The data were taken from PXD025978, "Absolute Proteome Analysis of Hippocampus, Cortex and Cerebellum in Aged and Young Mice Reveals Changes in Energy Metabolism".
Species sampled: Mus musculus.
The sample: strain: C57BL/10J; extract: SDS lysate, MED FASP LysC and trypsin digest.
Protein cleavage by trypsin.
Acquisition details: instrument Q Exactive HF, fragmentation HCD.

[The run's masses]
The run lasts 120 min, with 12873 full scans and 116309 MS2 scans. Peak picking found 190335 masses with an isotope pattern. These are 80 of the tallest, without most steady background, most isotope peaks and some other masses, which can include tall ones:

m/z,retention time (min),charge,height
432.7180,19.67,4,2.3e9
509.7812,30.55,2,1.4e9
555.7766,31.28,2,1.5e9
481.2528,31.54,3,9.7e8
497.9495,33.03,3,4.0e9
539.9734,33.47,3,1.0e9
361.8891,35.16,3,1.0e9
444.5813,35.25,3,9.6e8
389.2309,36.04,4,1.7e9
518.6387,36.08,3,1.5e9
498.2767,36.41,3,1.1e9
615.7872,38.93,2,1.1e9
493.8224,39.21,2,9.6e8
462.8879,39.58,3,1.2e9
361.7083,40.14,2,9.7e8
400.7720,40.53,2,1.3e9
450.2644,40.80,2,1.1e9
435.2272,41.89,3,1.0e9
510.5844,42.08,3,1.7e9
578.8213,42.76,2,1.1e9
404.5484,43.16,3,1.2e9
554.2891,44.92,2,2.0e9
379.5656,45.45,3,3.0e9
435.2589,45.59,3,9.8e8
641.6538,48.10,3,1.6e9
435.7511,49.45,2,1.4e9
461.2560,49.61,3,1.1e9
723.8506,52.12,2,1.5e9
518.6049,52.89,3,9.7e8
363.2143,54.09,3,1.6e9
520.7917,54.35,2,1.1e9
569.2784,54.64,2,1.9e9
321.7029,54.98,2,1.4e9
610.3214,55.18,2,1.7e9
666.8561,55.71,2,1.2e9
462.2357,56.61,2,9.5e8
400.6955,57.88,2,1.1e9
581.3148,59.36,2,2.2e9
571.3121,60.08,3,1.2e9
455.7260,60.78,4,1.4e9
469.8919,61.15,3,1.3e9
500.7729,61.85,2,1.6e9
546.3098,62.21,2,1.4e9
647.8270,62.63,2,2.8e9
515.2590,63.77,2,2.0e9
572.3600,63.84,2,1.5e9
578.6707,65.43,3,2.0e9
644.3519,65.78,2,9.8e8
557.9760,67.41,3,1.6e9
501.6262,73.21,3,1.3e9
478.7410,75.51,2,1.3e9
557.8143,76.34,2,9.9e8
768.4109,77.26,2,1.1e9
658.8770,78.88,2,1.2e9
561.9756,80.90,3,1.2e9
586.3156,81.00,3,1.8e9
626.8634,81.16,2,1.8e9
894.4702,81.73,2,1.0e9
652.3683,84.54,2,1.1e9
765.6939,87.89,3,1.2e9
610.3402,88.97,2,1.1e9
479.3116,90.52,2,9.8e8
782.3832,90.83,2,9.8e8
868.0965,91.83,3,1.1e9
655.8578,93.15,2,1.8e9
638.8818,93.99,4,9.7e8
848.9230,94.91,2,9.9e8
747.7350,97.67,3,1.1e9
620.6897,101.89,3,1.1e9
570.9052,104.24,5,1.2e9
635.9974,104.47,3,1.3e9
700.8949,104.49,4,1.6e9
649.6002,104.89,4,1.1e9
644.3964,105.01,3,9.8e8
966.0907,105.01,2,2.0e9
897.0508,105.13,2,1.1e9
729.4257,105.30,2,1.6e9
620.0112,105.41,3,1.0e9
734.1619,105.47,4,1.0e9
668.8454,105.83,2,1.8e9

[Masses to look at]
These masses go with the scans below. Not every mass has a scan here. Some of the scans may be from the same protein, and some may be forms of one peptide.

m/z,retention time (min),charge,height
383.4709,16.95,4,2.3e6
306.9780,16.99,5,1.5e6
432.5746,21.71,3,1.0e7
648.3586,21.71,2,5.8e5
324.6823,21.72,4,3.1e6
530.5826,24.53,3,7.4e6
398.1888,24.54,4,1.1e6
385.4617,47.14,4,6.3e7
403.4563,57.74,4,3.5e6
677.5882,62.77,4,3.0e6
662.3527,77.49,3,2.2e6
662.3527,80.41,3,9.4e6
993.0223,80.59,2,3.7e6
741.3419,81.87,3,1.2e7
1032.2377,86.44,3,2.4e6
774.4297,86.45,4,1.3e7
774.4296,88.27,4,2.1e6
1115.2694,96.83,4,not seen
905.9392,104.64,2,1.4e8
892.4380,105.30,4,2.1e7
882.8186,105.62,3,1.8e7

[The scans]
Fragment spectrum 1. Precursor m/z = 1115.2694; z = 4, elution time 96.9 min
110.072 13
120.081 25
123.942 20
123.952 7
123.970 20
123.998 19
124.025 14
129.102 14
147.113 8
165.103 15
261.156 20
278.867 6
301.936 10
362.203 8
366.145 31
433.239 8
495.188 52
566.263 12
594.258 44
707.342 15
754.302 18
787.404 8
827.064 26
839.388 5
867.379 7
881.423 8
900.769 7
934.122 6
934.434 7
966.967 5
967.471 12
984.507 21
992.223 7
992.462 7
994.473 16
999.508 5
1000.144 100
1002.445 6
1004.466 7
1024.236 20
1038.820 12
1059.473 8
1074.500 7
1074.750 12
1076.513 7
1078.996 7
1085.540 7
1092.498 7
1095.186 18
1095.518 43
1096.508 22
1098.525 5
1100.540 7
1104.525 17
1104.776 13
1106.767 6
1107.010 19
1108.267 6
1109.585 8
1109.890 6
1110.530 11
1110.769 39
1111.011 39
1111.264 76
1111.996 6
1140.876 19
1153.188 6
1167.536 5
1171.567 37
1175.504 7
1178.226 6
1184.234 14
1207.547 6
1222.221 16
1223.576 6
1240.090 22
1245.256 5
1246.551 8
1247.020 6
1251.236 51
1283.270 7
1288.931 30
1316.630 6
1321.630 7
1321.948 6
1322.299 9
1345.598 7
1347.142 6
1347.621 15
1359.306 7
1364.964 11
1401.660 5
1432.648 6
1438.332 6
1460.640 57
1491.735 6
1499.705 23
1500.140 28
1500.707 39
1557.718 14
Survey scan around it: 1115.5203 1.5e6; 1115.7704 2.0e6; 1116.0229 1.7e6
Interpreted peaks: nothing assigned
Interpretation: unidentified

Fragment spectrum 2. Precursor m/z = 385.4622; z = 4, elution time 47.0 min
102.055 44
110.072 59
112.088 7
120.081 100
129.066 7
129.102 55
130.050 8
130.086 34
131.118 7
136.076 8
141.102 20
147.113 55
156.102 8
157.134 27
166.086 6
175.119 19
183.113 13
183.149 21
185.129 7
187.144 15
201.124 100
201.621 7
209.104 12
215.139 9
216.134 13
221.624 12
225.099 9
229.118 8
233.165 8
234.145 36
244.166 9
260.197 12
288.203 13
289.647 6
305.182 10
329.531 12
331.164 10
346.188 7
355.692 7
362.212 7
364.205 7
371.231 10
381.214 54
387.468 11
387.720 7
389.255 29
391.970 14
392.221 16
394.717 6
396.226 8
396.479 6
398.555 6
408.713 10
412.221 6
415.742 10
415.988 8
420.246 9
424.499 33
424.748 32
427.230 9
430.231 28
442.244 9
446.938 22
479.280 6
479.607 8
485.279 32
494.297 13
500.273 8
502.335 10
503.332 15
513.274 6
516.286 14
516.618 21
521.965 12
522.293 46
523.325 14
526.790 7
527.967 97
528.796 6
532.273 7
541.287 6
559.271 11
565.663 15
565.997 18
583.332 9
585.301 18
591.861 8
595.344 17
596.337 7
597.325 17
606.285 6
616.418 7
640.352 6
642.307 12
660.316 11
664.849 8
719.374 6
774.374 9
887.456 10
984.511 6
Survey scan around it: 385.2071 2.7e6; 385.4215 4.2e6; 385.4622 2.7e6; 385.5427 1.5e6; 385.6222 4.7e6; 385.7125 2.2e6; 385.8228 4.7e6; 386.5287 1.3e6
Interpreted peaks: {"y1 +K": 147.113, "y2 +S": 234.145, "y3 +A": 305.182, "y4 +H": 442.244, "y4++": 221.624, "y7++ +PAI": 362.212, "y12++": 664.849, "b7++": 408.713, "b9 +PA": 984.511, "b11+++ +IH": 412.221, "y1-H2O": 129.102, "y1-NH3": 130.086, "y2-H2O": 216.134, "y8-NH3++": 427.230, "a2": 183.149, "imm H": 110.072, "imm R-NH3": 112.088, "imm F": 120.081}
Interpretation: PLAQRCFPAIHASK
Est. probability: 0.99
Protein: Isoform 2 of Choline transporter-like protein 2 (Slc44a2, Q8BY89-2) (or a close relative)

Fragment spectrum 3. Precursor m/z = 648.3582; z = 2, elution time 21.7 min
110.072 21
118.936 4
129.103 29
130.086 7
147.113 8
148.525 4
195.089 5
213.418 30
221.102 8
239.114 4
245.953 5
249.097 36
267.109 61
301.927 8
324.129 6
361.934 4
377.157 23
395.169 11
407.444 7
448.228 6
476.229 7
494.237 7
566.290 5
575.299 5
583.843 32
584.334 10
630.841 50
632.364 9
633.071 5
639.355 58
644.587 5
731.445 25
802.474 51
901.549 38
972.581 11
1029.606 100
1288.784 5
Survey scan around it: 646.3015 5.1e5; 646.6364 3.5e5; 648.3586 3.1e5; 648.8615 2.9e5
Interpreted peaks: {"y1 +K": 147.113, "y5": 632.364, "y6 +V": 731.445, "y7 +A": 802.474, "y8 +V": 901.549, "y9 +A": 972.581, "y10 +G": 1029.606, "y11++ +H": 583.843, "b2 +EH": 267.109, "b3 +G": 324.129, "b4 +A": 395.169, "b5 +V": 494.237, "b11++": 575.299, "y1-H2O": 129.103, "y1-NH3": 130.086, "b2-H2O": 249.097, "b4-H2O": 377.157, "b5-H2O": 476.229, "b11-H2O++": 566.290, "a2": 239.114, "p-H2O++": 639.355, "internal HG": 195.089, "imm H": 110.072}
Interpretation: EHGAVAVERVTK
Est. probability: 0.99
Protein: NSFL1 cofactor p47 (Nsfl1c, Q9CZ44)

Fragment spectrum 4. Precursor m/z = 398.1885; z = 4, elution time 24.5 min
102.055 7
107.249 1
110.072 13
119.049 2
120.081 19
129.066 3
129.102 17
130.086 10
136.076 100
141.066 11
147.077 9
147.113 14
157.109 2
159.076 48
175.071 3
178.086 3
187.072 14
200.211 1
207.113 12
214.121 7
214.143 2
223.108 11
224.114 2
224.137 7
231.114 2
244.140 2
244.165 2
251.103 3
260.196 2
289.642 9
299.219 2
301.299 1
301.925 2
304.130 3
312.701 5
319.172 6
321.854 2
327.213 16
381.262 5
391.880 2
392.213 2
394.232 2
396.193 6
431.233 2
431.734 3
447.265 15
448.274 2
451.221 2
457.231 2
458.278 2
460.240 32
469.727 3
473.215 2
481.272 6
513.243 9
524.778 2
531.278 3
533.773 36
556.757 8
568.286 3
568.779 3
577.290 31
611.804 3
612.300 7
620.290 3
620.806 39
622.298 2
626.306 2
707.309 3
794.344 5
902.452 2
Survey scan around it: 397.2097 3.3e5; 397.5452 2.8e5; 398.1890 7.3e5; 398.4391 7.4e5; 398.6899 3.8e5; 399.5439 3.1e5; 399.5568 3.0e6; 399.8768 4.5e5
Interpreted peaks: {"y1 +K": 147.113, "y4 +SRG": 447.265, "y4++": 224.137, "y6+++ +GD": 207.113, "y8++ +SR": 431.734, "y9++ +G": 460.240, "y10++ +F": 533.773, "y11++ +S": 577.290, "y12++ +S": 620.806, "b2 +DA": 187.072, "y1-H2O": 129.102, "y1-NH3": 130.086, "y9-NH3": 902.452, "y11-H2O++": 568.286, "y11-NH3++": 568.779, "y12-H2O++": 611.804, "y12-NH3++": 612.300, "a2": 159.076, "internal SS-CO": 147.077, "internal SS": 175.071, "internal YS-CO": 223.108, "internal SR": 244.140, "internal YS": 251.103, "imm F": 120.081, "imm Y": 136.076}
Interpretation: DAYSSFGSRGDSRGK
Est. probability: 0.99
Protein: ATP-dependent RNA helicase DDX3X (Ddx3x, Q62167)

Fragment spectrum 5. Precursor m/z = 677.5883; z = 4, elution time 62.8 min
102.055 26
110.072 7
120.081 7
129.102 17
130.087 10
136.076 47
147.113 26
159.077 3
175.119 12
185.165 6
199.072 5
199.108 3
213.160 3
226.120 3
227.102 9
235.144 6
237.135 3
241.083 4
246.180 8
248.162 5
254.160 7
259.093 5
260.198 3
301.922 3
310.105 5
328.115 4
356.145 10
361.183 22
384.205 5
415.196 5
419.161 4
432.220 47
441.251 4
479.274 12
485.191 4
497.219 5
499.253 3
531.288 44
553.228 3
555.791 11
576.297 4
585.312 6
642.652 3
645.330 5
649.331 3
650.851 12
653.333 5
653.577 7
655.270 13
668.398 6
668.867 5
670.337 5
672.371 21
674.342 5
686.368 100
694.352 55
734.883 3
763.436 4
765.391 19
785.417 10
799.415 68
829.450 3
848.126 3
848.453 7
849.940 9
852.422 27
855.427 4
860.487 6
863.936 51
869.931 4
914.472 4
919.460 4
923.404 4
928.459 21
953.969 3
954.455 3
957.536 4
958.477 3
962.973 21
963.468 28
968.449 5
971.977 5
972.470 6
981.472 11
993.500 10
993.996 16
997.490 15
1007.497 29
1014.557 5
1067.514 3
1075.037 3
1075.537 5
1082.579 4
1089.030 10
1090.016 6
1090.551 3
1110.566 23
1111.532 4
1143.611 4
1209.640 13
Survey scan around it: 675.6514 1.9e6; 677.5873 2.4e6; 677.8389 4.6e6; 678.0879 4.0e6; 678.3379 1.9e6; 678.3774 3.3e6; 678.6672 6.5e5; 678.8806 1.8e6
Interpreted peaks: {"y1 +R": 175.119, "y3 +GE": 361.183, "y4 +A": 432.220, "y5 +V": 531.288, "y6 +Y": 694.352, "y7 +A": 765.391, "y8 +S": 852.422, "y9 +E": 981.472, "b2 +PR": 254.160, "b13++": 650.851, "b14++ +A": 686.368, "b16++ +PE": 799.415, "b17++ +E": 863.936, "b17+++": 576.297, "b18++ +E": 928.459, "b19++ +S": 971.977, "b20++ +A": 1007.497, "b21++ +Y": 1089.030, "y4-NH3": 415.196, "b2-NH3": 237.135, "b17-NH3++": 855.427, "b18-H2O++": 919.460, "b19-H2O++": 962.973, "internal SA": 159.077, "internal PE-CO": 199.108, "internal PE": 227.102, "internal EE-H2O": 241.083, "internal EE": 259.093, "internal PEE": 356.145, "internal PEEE": 485.191, "imm E": 102.055, "imm F": 120.081, "imm Y": 136.076, "b19-H2O++ M+1": 963.468}
Interpretation: PRPFAGGGYRLGAAPEEESAYVAGER
Est. probability: 0.99
Protein: NSFL1 cofactor p47 (Nsfl1c, Q9CZ44)

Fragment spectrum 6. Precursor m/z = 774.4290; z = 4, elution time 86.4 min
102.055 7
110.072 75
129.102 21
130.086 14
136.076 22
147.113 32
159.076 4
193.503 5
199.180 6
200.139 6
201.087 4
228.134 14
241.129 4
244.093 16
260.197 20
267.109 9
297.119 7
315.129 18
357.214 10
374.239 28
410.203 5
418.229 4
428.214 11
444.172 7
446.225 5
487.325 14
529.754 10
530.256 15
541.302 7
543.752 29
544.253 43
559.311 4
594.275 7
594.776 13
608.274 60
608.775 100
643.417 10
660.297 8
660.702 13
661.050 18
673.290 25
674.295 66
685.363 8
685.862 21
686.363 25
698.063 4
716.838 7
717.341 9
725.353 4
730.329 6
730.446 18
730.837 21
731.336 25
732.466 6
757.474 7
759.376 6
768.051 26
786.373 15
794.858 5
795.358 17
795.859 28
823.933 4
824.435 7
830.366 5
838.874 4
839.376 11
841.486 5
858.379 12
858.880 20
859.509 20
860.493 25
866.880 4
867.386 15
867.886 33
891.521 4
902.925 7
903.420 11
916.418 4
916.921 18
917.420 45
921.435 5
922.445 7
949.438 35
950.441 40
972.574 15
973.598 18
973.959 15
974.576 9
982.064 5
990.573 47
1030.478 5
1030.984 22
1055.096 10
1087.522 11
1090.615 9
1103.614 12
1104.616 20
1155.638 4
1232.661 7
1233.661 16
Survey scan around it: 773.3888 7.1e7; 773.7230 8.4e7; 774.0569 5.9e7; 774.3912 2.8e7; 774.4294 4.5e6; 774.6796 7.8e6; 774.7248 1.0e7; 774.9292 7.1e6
Interpreted peaks: {"y1 +K": 147.113, "y3 +VQ": 374.239, "y4 +L": 487.325, "y7 +GGR": 757.474, "y16++": 891.521, "y18++ +PT": 990.573, "y19++ +E": 1055.096, "y20++ +A": 1090.615, "b2 +AS": 159.076, "b5 +SSI": 446.225, "b6 +L": 559.311, "y1-H2O": 129.102, "y1-NH3": 130.086, "y3-NH3": 357.214, "y18-NH3++": 982.064, "b4-H2O": 315.129, "b5-H2O": 428.214, "b6-H2O": 541.302, "a5": 418.229, "imm E": 102.055}
Interpretation: ASSSILINEAEPTTNIQIRLADGGRLVQK
Est. probability: 0.90
Protein: NSFL1 cofactor p47 (Nsfl1c, Q9CZ44)
Probable second peptide in the scan: TREGNDLYHEMIESGVINLK, 3+, precursor 773.39. Ions: y2 260.197, y6 643.417, b6 673.290, y7 730.446, b7 786.373, b8 949.438, y9 972.574, y10 1103.614, y11 1232.661

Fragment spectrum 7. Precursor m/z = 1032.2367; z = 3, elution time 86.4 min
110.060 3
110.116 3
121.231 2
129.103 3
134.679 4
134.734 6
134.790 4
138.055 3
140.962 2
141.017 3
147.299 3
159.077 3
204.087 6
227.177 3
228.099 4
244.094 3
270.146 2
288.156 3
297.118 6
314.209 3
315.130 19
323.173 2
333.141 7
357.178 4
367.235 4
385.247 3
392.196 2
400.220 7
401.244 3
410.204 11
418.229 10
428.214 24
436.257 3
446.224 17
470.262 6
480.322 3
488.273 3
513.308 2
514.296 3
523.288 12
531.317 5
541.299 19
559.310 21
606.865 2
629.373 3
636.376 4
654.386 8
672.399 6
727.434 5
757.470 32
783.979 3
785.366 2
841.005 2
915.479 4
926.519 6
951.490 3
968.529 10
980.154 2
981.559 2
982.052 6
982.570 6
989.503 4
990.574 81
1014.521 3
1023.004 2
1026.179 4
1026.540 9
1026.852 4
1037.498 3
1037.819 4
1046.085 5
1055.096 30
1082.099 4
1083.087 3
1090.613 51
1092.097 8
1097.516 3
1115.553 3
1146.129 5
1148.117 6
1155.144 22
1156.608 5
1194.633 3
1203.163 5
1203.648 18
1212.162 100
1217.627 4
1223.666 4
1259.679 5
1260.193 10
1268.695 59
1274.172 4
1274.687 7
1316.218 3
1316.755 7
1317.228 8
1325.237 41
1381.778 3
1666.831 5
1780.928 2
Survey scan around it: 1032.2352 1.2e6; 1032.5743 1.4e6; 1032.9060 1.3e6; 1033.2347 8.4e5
Same neutral mass as scan 6, at another charge and at about the same time. Shared peaks include that scan's b2, b5, b6, y7, y18++, y19++ and y20++.
Interpreted peaks: {"y7": 757.470, "y11++": 606.865, "y13++ +QI": 727.434, "y14++ +I": 783.979, "y15++ +N": 841.005, "y18++ +PTT": 990.574, "y19++ +E": 1055.096, "y20++ +A": 1090.613, "y21++ +E": 1155.144, "y22++ +N": 1212.162, "y23++ +I": 1268.695, "y24++ +L": 1325.237, "y25++ +I": 1381.778, "b2 +AS": 159.077, "b4 +SS": 333.141, "b5 +I": 446.224, "b6 +L": 559.310, "b7 +I": 672.399, "b9 +NE": 915.479, "b11 +AE": 1115.553, "y1-H2O": 129.103, "y9-NH3": 926.519, "y18-H2O++": 981.559, "y18-NH3++": 982.052, "y19-H2O++": 1046.085, "y20-NH3++": 1082.099, "y21-H2O++": 1146.129, "y22-H2O++": 1203.163, "y22-NH3++": 1203.648, "y23-H2O++": 1259.679, "y23-NH3++": 1260.193, "y24-H2O++": 1316.218, "b3-H2O": 228.099, "b4-H2O": 315.130, "b5-H2O": 428.214, "b6-H2O": 541.299, "b7-H2O": 654.386, "b24-H2O++": 1217.627, "a5": 418.229, "a6": 531.317, "internal IL": 227.177, "internal NE": 244.094, "internal SSI-H2O": 270.146, "internal SSI": 288.156, "internal SIL": 314.209, "internal INE": 357.178, "internal SSIL": 401.244, "internal LINE": 470.262}
Interpretation: ASSSILINEAEPTTNIQIRLADGGRLVQK
Est. probability: 0.99
Protein: NSFL1 cofactor p47 (Nsfl1c, Q9CZ44)

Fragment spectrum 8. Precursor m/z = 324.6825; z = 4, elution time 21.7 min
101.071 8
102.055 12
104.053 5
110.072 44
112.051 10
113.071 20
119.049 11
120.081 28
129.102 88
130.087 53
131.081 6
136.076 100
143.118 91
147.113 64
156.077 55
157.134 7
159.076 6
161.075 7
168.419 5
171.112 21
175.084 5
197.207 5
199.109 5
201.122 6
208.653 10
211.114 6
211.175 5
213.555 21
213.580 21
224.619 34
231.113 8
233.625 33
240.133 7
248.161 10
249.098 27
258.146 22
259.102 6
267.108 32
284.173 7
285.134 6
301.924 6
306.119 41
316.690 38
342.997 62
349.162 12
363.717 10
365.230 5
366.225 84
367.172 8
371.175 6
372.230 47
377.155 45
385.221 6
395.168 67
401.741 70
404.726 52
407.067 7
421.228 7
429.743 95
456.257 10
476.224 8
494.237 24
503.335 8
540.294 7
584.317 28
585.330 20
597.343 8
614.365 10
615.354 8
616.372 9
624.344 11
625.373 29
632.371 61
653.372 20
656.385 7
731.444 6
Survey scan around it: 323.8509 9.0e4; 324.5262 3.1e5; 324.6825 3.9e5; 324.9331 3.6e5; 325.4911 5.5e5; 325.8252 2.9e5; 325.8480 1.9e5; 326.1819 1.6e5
The same neutral mass as scan 3, at another charge and at about the same time. Shared peaks include scan 3's b2, b4, b5, y1, y5 and y6.
Interpreted peaks: {"y1 +K": 147.113, "y2 +T": 248.161, "y4 +RV": 503.335, "y5 +E": 632.371, "y5++": 316.690, "y6 +V": 731.444, "y6++": 366.225, "y7++ +A": 401.741, "b2 +EH": 267.108, "b4 +GA": 395.168, "b5 +V": 494.237, "y1-H2O": 129.102, "y1-NH3": 130.087, "y5-H2O": 614.365, "b2-H2O": 249.098, "b3-H2O": 306.119, "b4-H2O": 377.155, "b5-H2O": 476.224, "a1": 102.055, "a4": 367.172, "internal VER": 385.221, "internal AVER": 456.257, "imm H": 110.072}
Interpretation: EHGAVAVERVTK
Est. probability: 0.99
Protein: NSFL1 cofactor p47 (Nsfl1c, Q9CZ44)

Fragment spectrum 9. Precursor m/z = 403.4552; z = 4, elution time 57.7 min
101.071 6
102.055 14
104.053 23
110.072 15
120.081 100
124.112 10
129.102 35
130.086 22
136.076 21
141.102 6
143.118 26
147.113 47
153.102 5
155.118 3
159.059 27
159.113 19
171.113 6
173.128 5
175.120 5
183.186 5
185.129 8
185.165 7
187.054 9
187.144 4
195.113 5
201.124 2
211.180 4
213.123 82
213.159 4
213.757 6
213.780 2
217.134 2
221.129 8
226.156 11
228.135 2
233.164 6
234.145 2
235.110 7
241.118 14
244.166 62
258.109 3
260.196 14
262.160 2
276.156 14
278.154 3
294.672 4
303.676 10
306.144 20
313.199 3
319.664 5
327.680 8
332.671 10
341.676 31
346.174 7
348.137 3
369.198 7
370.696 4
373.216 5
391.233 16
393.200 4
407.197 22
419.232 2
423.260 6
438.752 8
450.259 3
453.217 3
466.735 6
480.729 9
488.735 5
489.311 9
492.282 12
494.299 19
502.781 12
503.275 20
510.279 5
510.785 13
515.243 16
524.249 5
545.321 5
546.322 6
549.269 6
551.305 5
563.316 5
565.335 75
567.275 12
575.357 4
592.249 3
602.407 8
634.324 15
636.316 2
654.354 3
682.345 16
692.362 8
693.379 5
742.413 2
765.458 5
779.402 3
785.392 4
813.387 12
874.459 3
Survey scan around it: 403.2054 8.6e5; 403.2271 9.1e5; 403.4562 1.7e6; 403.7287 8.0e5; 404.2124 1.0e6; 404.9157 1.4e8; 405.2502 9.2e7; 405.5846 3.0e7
Interpreted peaks: {"y1 +K": 147.113, "y2 +P": 244.166, "y3 +F": 391.233, "y4 +T": 492.282, "y5 +A": 563.316, "b3 +GVR": 313.199, "b4 +H": 450.259, "b5 +T": 551.305, "b5++": 276.156, "b6 +M": 682.345, "b6++": 341.676, "b7 +M": 813.387, "b7++": 407.197, "b8++ +F": 480.729, "b9++ +S": 524.249, "y1-NH3": 130.086, "y2-H2O": 226.156, "y7-H2O": 779.402, "b6-H2O++": 332.671, "b9-H2O++": 515.243, "a2": 129.102, "a6": 654.354, "a7": 785.392, "internal FS": 235.110, "internal FSA": 306.144, "internal TFP": 346.174, "imm M": 104.053, "imm H": 110.072, "imm F": 120.081}
Interpretation: GVRHTMMFSATFPK with an M+1 precursor
Est. probability: 0.99
Protein: ATP-dependent RNA helicase DDX3X (Ddx3x, Q62167) (or a close relative)

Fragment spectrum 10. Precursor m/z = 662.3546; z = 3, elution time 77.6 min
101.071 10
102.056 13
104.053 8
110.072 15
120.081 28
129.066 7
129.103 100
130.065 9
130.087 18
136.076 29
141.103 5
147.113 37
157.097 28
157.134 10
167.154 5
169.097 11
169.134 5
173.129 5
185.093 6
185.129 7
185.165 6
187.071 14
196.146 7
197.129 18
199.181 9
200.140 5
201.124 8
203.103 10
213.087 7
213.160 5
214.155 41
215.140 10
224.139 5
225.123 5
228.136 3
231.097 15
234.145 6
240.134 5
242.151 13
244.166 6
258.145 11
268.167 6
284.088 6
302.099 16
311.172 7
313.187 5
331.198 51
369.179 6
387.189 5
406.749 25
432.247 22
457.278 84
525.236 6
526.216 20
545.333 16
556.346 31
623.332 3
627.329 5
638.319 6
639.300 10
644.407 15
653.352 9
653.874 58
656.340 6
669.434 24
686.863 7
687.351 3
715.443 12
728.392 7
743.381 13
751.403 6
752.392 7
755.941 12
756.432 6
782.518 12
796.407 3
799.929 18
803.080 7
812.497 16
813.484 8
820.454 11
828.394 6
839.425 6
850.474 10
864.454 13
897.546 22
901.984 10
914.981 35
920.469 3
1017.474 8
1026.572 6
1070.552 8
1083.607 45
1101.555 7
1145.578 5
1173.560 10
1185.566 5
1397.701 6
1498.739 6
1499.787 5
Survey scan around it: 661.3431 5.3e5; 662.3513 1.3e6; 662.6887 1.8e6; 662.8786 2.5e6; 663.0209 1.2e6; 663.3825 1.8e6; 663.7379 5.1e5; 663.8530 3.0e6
Interpreted peaks: {"y1 +K": 147.113, "y2 +S": 234.145, "y3 +P": 331.198, "y4 +T": 432.247, "y5 +I": 545.333, "y6 +V": 644.407, "y7 +A": 715.443, "y8 +P": 812.497, "y8++": 406.749, "y11 +GEC": 1101.555, "y15++": 799.929, "y16++ +E": 864.454, "y17++ +T": 914.981, "b2 +GV": 157.097, "b3 +T": 258.145, "b4 +E": 387.189, "b10": 1070.552, "b11 +C": 1173.560, "y1-NH3": 130.087, "y3-H2O": 313.187, "b3-H2O": 240.134, "b4-H2O": 369.179, "a2": 129.103, "p-H2O+++": 656.340, "internal PAV": 268.167, "internal DGE-H2O": 284.088, "internal DGE": 302.099, "imm E": 102.056}
Interpretation: GVTEILRDGECPAVITPSK
Est. probability: 0.99
Protein: Isoform 2 of Choline transporter-like protein 2 (Slc44a2, Q8BY89-2) (or a close relative)

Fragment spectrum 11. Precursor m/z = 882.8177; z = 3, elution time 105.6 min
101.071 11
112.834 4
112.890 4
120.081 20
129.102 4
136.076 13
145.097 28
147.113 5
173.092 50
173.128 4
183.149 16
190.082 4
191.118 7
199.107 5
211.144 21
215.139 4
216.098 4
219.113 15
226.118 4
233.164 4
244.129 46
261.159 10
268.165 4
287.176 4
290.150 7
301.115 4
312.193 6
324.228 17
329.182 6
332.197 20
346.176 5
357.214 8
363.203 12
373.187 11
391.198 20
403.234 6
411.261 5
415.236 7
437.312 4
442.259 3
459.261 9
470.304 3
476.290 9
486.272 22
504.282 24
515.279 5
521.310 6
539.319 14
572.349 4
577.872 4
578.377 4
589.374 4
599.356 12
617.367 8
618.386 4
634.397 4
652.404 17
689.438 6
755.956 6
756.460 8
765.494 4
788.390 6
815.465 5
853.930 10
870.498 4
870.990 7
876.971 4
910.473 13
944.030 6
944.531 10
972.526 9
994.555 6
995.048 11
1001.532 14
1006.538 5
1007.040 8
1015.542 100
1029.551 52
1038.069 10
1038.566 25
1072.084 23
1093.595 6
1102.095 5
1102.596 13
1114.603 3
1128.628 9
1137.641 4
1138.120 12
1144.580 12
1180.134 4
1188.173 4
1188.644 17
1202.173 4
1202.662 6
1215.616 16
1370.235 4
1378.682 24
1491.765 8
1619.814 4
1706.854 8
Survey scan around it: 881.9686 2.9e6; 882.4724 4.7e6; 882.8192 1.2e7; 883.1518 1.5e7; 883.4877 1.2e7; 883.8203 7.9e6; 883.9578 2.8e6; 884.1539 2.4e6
Interpreted peaks: {"y1 +K": 147.113, "y9": 972.526, "y10 +G": 1029.551, "y10++": 515.279, "y11 +D": 1144.580, "y12 +A": 1215.616, "y13 +Y": 1378.682, "y14 +I": 1491.765, "y15 +Q": 1619.814, "y16 +S": 1706.854, "y16++": 853.930, "y17++ +L": 910.473, "y19++ +PI": 1015.542, "y20++ +L": 1072.084, "y21++ +L": 1128.628, "b2 +TA": 173.092, "b3 +A": 244.129, "b4 +F": 391.198, "b5 +L": 504.282, "b6 +L": 617.367, "y1-H2O": 129.102, "y19-H2O++": 1006.538, "b3-H2O": 226.118, "b4-H2O": 373.187, "b5-H2O": 486.272, "b6-H2O": 599.356, "a2": 145.097, "a4": 363.203, "a5": 476.290, "a6": 589.374, "internal LP-CO": 183.149, "internal AF-CO": 191.118, "internal LP": 211.144, "internal SQ": 216.098, "internal AF": 219.113, "internal FL-CO": 233.164, "internal FL": 261.159, "internal AAF": 290.150, "internal LLP": 324.228, "internal LSQ": 329.182, "internal AFL": 332.197, "internal AAFL": 403.234, "internal PILS": 411.261, "internal LLPI": 437.312, "internal PILSQ": 539.319, "internal PILSQI": 652.404, "imm Q": 101.071, "imm F": 120.081, "imm Y": 136.076, "y19-H2O++ M+1": 1007.040}
Interpretation: TAAFLLPILSQIYADGPGEALRAMK
Est. probability: 0.99
Protein: ATP-dependent RNA helicase DDX3X (Ddx3x, Q62167)

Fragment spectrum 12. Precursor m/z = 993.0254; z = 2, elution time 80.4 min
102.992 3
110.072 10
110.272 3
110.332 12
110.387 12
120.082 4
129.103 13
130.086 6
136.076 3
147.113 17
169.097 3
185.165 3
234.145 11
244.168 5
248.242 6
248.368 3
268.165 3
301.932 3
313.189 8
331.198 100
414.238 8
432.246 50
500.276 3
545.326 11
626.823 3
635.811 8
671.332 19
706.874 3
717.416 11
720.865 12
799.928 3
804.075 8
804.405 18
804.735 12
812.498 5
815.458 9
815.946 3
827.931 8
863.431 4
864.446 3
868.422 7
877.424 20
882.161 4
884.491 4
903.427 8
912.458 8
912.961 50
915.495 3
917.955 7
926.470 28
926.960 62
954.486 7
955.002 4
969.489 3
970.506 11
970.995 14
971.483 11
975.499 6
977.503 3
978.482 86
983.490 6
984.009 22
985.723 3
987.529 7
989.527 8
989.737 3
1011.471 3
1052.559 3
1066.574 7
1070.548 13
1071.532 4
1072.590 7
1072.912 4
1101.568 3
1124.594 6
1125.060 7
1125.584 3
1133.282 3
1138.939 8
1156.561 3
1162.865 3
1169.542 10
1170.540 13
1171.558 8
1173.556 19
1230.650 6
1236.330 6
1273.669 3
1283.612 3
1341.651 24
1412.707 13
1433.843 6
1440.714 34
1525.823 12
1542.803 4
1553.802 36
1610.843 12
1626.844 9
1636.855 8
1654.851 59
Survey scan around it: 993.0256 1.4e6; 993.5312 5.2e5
Same neutral mass as scan 10, in a different charge state, but 3 min later. Shared peaks include scan 10's y2, y3, y4, y5, y8, y11, y15++ and y16++.
Interpreted peaks: {"y1 +K": 147.113, "y2 +S": 234.145, "y3 +P": 331.198, "y4 +T": 432.246, "y5 +I": 545.326, "y8 +PAV": 812.498, "y9 +C": 915.495, "y11 +GE": 1101.568, "y15++": 799.928, "y16++ +E": 864.446, "b5": 500.276, "b8 +LRD": 884.491, "b10 +GE": 1070.548, "b11 +C": 1173.556, "b12++ +P": 635.811, "b13 +A": 1341.651, "b13++": 671.332, "b14 +V": 1440.714, "b14++": 720.865, "b15 +I": 1553.802, "b16 +T": 1654.851, "b16++": 827.931, "y1-NH3": 130.086, "y3-H2O": 313.189, "y4-H2O": 414.238, "b16-H2O": 1636.855, "a2": 129.103, "p-H2O++": 984.009, "internal PA": 169.097, "internal PAV": 268.165}
Interpretation: GVTEILRDGECPAVITPSK
Est. probability: 0.99
Protein: Isoform 2 of Choline transporter-like protein 2 (Slc44a2, Q8BY89-2) (or a close relative)

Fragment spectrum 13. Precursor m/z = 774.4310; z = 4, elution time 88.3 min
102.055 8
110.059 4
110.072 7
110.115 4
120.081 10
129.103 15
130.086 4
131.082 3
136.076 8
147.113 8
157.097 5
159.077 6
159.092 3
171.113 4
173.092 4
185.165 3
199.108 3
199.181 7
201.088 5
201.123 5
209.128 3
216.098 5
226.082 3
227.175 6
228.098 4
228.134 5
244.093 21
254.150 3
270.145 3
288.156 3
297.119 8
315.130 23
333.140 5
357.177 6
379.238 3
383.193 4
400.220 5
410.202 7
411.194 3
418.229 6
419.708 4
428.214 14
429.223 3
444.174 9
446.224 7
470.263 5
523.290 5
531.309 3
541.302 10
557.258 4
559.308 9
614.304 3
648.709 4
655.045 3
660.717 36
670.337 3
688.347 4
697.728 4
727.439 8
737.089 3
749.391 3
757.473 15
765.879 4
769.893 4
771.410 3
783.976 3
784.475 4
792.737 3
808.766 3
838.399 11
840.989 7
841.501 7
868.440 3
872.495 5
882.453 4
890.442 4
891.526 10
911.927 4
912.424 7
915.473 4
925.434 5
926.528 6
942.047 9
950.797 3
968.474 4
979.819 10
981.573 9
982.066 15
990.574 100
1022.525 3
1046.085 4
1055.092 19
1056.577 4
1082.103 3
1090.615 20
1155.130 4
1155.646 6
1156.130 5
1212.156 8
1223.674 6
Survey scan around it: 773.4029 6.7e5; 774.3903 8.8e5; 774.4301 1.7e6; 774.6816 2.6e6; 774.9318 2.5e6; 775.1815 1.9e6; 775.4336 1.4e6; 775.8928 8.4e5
Same neutral mass as scan 7, in a different charge state, but 2 min later. The peaks in common include that scan's y13++, y14++, y15++, y18++, y19++, y20++, y21++ and y22++.
Interpreted peaks: {"y1 +K": 147.113, "y7": 757.473, "y7++": 379.238, "y8 +D": 872.495, "y13++": 727.439, "y14++ +I": 783.976, "y15++ +N": 840.989, "y16++ +T": 891.526, "y17++ +T": 942.047, "y18++ +P": 990.574, "y18+++": 660.717, "y19++ +E": 1055.092, "y20++ +A": 1090.615, "y21++ +E": 1155.130, "y22++ +N": 1212.156, "b2 +AS": 159.077, "b4 +SS": 333.140, "b5 +I": 446.224, "b6 +L": 559.308, "b9 +INE": 915.473, "y1-H2O": 129.103, "y1-NH3": 130.086, "y18-H2O++": 981.573, "y18-NH3++": 982.066, "y19-H2O++": 1046.085, "y20-NH3++": 1082.103, "b3-H2O": 228.098, "b4-H2O": 315.130, "b5-H2O": 428.214, "b6-H2O": 541.302, "a2": 131.082, "a5": 418.229, "internal PT-CO": 171.113, "internal EA-CO": 173.092, "internal PT": 199.108, "internal IL-CO": 199.181, "internal EA": 201.088, "internal SI": 201.123, "internal TN": 216.098, "internal NE-H2O": 226.082, "internal IL": 227.175, "internal IN": 228.134, "internal NE": 244.093, "internal SSI-H2O": 270.145, "internal SSI": 288.156, "internal INE": 357.177, "internal NEAE": 444.174, "internal LINE": 470.263, "imm E": 102.055, "y14++ M+1": 784.475}
Interpretation: ASSSILINEAEPTTNIQIRLADGGRLVQK
Est. probability: 0.99
Protein: NSFL1 cofactor p47 (Nsfl1c, Q9CZ44)

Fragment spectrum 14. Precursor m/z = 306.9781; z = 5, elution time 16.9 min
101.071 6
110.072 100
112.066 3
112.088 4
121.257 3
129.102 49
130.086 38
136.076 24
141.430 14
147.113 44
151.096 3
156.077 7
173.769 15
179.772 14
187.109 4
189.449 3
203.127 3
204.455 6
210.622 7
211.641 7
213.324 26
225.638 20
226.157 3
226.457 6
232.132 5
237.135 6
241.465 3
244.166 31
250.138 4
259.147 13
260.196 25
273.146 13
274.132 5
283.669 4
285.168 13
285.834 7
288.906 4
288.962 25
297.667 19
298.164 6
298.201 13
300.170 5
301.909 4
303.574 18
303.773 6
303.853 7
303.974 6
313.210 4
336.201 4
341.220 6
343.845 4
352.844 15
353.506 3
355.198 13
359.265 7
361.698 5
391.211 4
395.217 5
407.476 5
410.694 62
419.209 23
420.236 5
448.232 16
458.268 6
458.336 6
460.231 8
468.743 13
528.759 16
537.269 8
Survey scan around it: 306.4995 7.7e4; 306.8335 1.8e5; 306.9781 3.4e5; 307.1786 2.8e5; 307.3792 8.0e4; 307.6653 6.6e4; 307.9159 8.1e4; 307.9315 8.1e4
Interpreted peaks: {"y1 +K": 147.113, "y2 +L": 260.196, "y3 +V": 359.265, "y4 +V": 458.336, "y5++ +H": 298.201, "b2 +RR": 313.210, "b3++ +H": 225.638, "b4+++ +S": 179.772, "b5++ +G": 297.667, "b6++ +Q": 361.698, "b6+++": 241.465, "b7++ +D": 419.209, "b8++ +V": 468.743, "b9++ +H": 537.269, "y1-H2O": 129.102, "y1-NH3": 130.086, "b7-NH3++": 410.694, "b8-NH3++": 460.231, "b9-NH3++": 528.759, "p-NH3^5": 303.574, "internal VH": 237.135, "internal VHV": 336.201, "imm Q": 101.071, "imm H": 110.072, "imm R-NH3": 112.088, "p-NH3^5 M+1": 303.773, "p-NH3^5 M+2": 303.974}
Interpretation: RRHSGQDVHVVLK
Est. probability: 0.99
Protein: NSFL1 cofactor p47 (Nsfl1c, Q9CZ44)

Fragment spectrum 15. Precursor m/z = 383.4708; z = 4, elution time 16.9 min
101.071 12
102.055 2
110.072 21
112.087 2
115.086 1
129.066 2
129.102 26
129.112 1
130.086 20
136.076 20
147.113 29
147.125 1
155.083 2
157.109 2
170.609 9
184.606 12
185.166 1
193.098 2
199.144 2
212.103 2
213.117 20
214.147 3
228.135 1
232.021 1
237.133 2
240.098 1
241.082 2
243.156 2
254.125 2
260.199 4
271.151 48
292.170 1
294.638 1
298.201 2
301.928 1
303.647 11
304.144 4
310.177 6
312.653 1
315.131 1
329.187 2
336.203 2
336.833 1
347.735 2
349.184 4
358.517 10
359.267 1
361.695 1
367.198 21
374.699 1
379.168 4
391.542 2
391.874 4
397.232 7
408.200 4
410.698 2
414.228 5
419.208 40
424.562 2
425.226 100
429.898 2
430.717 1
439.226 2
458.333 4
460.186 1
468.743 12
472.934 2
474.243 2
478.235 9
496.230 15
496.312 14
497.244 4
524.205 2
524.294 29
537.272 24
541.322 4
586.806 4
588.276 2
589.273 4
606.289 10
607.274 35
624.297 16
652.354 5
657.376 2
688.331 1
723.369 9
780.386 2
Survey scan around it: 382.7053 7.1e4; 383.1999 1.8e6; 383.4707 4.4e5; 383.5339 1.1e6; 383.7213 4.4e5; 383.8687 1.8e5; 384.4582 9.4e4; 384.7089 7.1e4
The same neutral mass as scan 14, at another charge and at about the same time. Recurring here: that scan's b7++, b8++, b9++, y1, y2, y3, y4 and y5++.
Interpreted peaks: {"y1 +K": 147.113, "y2 +L": 260.199, "y3 +V": 359.267, "y4 +V": 458.333, "y5++ +H": 298.201, "y6++ +V": 347.735, "b2++ +RR": 157.109, "b6++": 361.695, "b7++ +D": 419.208, "b8++ +V": 468.743, "b9++ +H": 537.272, "b9+++": 358.517, "b10++ +V": 586.806, "b10+++": 391.542, "b11+++ +V": 424.562, "y1-H2O": 129.102, "y1-NH3": 130.086, "b7-NH3++": 410.698, "a1": 129.112, "internal VHV": 336.203, "imm Q": 101.071, "imm H": 110.072, "imm R-NH3": 112.087}
Interpretation: RRHSGQDVHVVLK
Est. probability: 0.99
Protein: NSFL1 cofactor p47 (Nsfl1c, Q9CZ44)

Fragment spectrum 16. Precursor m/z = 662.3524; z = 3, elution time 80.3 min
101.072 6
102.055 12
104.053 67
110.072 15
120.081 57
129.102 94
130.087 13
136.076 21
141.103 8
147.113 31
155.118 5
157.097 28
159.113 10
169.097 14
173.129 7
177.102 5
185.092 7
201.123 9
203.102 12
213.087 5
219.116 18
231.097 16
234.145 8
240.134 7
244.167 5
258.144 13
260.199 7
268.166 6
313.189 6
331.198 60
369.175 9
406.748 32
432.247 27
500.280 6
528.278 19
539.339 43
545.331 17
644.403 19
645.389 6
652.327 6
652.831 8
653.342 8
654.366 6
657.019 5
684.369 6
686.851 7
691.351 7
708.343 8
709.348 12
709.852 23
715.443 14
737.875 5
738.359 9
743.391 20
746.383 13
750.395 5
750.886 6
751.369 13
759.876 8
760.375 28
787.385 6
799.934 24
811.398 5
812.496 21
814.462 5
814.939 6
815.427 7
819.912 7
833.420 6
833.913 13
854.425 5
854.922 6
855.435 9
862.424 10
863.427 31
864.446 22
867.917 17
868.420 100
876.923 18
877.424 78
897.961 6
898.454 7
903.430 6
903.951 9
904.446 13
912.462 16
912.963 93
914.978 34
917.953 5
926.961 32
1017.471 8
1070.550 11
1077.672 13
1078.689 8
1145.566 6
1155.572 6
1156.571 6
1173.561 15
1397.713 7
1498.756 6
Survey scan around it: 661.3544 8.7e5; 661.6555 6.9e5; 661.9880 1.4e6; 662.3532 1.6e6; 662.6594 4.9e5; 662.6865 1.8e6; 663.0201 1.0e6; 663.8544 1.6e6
Same neutral mass as scan 12, at another charge and at about the same time. The peaks in common include that scan's y1, y2, y3, y4, y5, y8, y15++ and y16++.
Interpreted peaks: {"y1 +K": 147.113, "y2 +S": 234.145, "y3 +P": 331.198, "y4 +T": 432.247, "y5 +I": 545.331, "y6 +V": 644.403, "y7 +A": 715.443, "y8 +P": 812.496, "y8++": 406.748, "y13++": 686.851, "y14++ +L": 743.391, "y15++ +I": 799.934, "y16++ +E": 864.446, "y17++ +T": 914.978, "b2 +GV": 157.097, "b3 +T": 258.144, "b10": 1070.550, "b11 +C": 1173.561, "y1-NH3": 130.087, "y3-H2O": 313.189, "b3-H2O": 240.134, "b4-H2O": 369.175, "a2": 129.102, "a11": 1145.566, "internal PAV": 268.166, "imm E": 102.055}
Interpretation: GVTEILRDGECPAVITPSK
Est. probability: 0.99
Protein: Isoform 2 of Choline transporter-like protein 2 (Slc44a2, Q8BY89-2) (or a close relative)

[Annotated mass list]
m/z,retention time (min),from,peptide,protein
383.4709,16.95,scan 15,RRHSGQDVHVVLK,Nsfl1c
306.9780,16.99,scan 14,RRHSGQDVHVVLK,Nsfl1c
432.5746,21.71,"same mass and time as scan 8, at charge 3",EHGAVAVERVTK,Nsfl1c
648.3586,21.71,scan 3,EHGAVAVERVTK,Nsfl1c
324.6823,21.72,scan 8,EHGAVAVERVTK,Nsfl1c
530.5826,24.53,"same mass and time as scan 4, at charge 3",DAYSSFGSRGDSRGK,Ddx3x
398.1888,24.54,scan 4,DAYSSFGSRGDSRGK,Ddx3x
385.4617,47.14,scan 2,PLAQRCFPAIHASK,Slc44a2 (or a close relative)
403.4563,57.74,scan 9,GVRHTMMFSATFPK with an M+1 precursor,Ddx3x (or a close relative)
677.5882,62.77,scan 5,PRPFAGGGYRLGAAPEEESAYVAGER,Nsfl1c
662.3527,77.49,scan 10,GVTEILRDGECPAVITPSK,Slc44a2 (or a close relative)
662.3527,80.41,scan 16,GVTEILRDGECPAVITPSK,Slc44a2 (or a close relative)
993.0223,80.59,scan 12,GVTEILRDGECPAVITPSK,Slc44a2 (or a close relative)
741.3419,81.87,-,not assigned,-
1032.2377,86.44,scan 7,ASSSILINEAEPTTNIQIRLADGGRLVQK,Nsfl1c
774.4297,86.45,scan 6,ASSSILINEAEPTTNIQIRLADGGRLVQK,Nsfl1c
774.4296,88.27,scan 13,ASSSILINEAEPTTNIQIRLADGGRLVQK,Nsfl1c
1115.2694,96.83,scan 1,not assigned,-
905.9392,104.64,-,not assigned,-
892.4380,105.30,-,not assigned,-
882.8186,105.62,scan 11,TAAFLLPILSQIYADGPGEALRAMK,Ddx3x

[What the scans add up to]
- Scans 2, 10, 12 and 16: 2 peptides of Isoform 2 of Choline transporter-like protein 2 (Slc44a2, Q8BY89-2). These scans cover residues 146-178 of its 704 residues. Each could also come from a close relative.
- Scans 3, 5, 6, 7, 8, 13, 14 and 15: 4 peptides of NSFL1 cofactor p47 (Nsfl1c, Q9CZ44). These scans cover residues 128-139, 147-185 and 283-311 of its 370 residues.
- Scans 4, 9 and 11: 3 peptides of ATP-dependent RNA helicase DDX3X (Ddx3x, Q62167). These scans cover residues 67-81, 231-255 and 374-387 of its 662 residues. 1 of the peptides could also come from a close relative.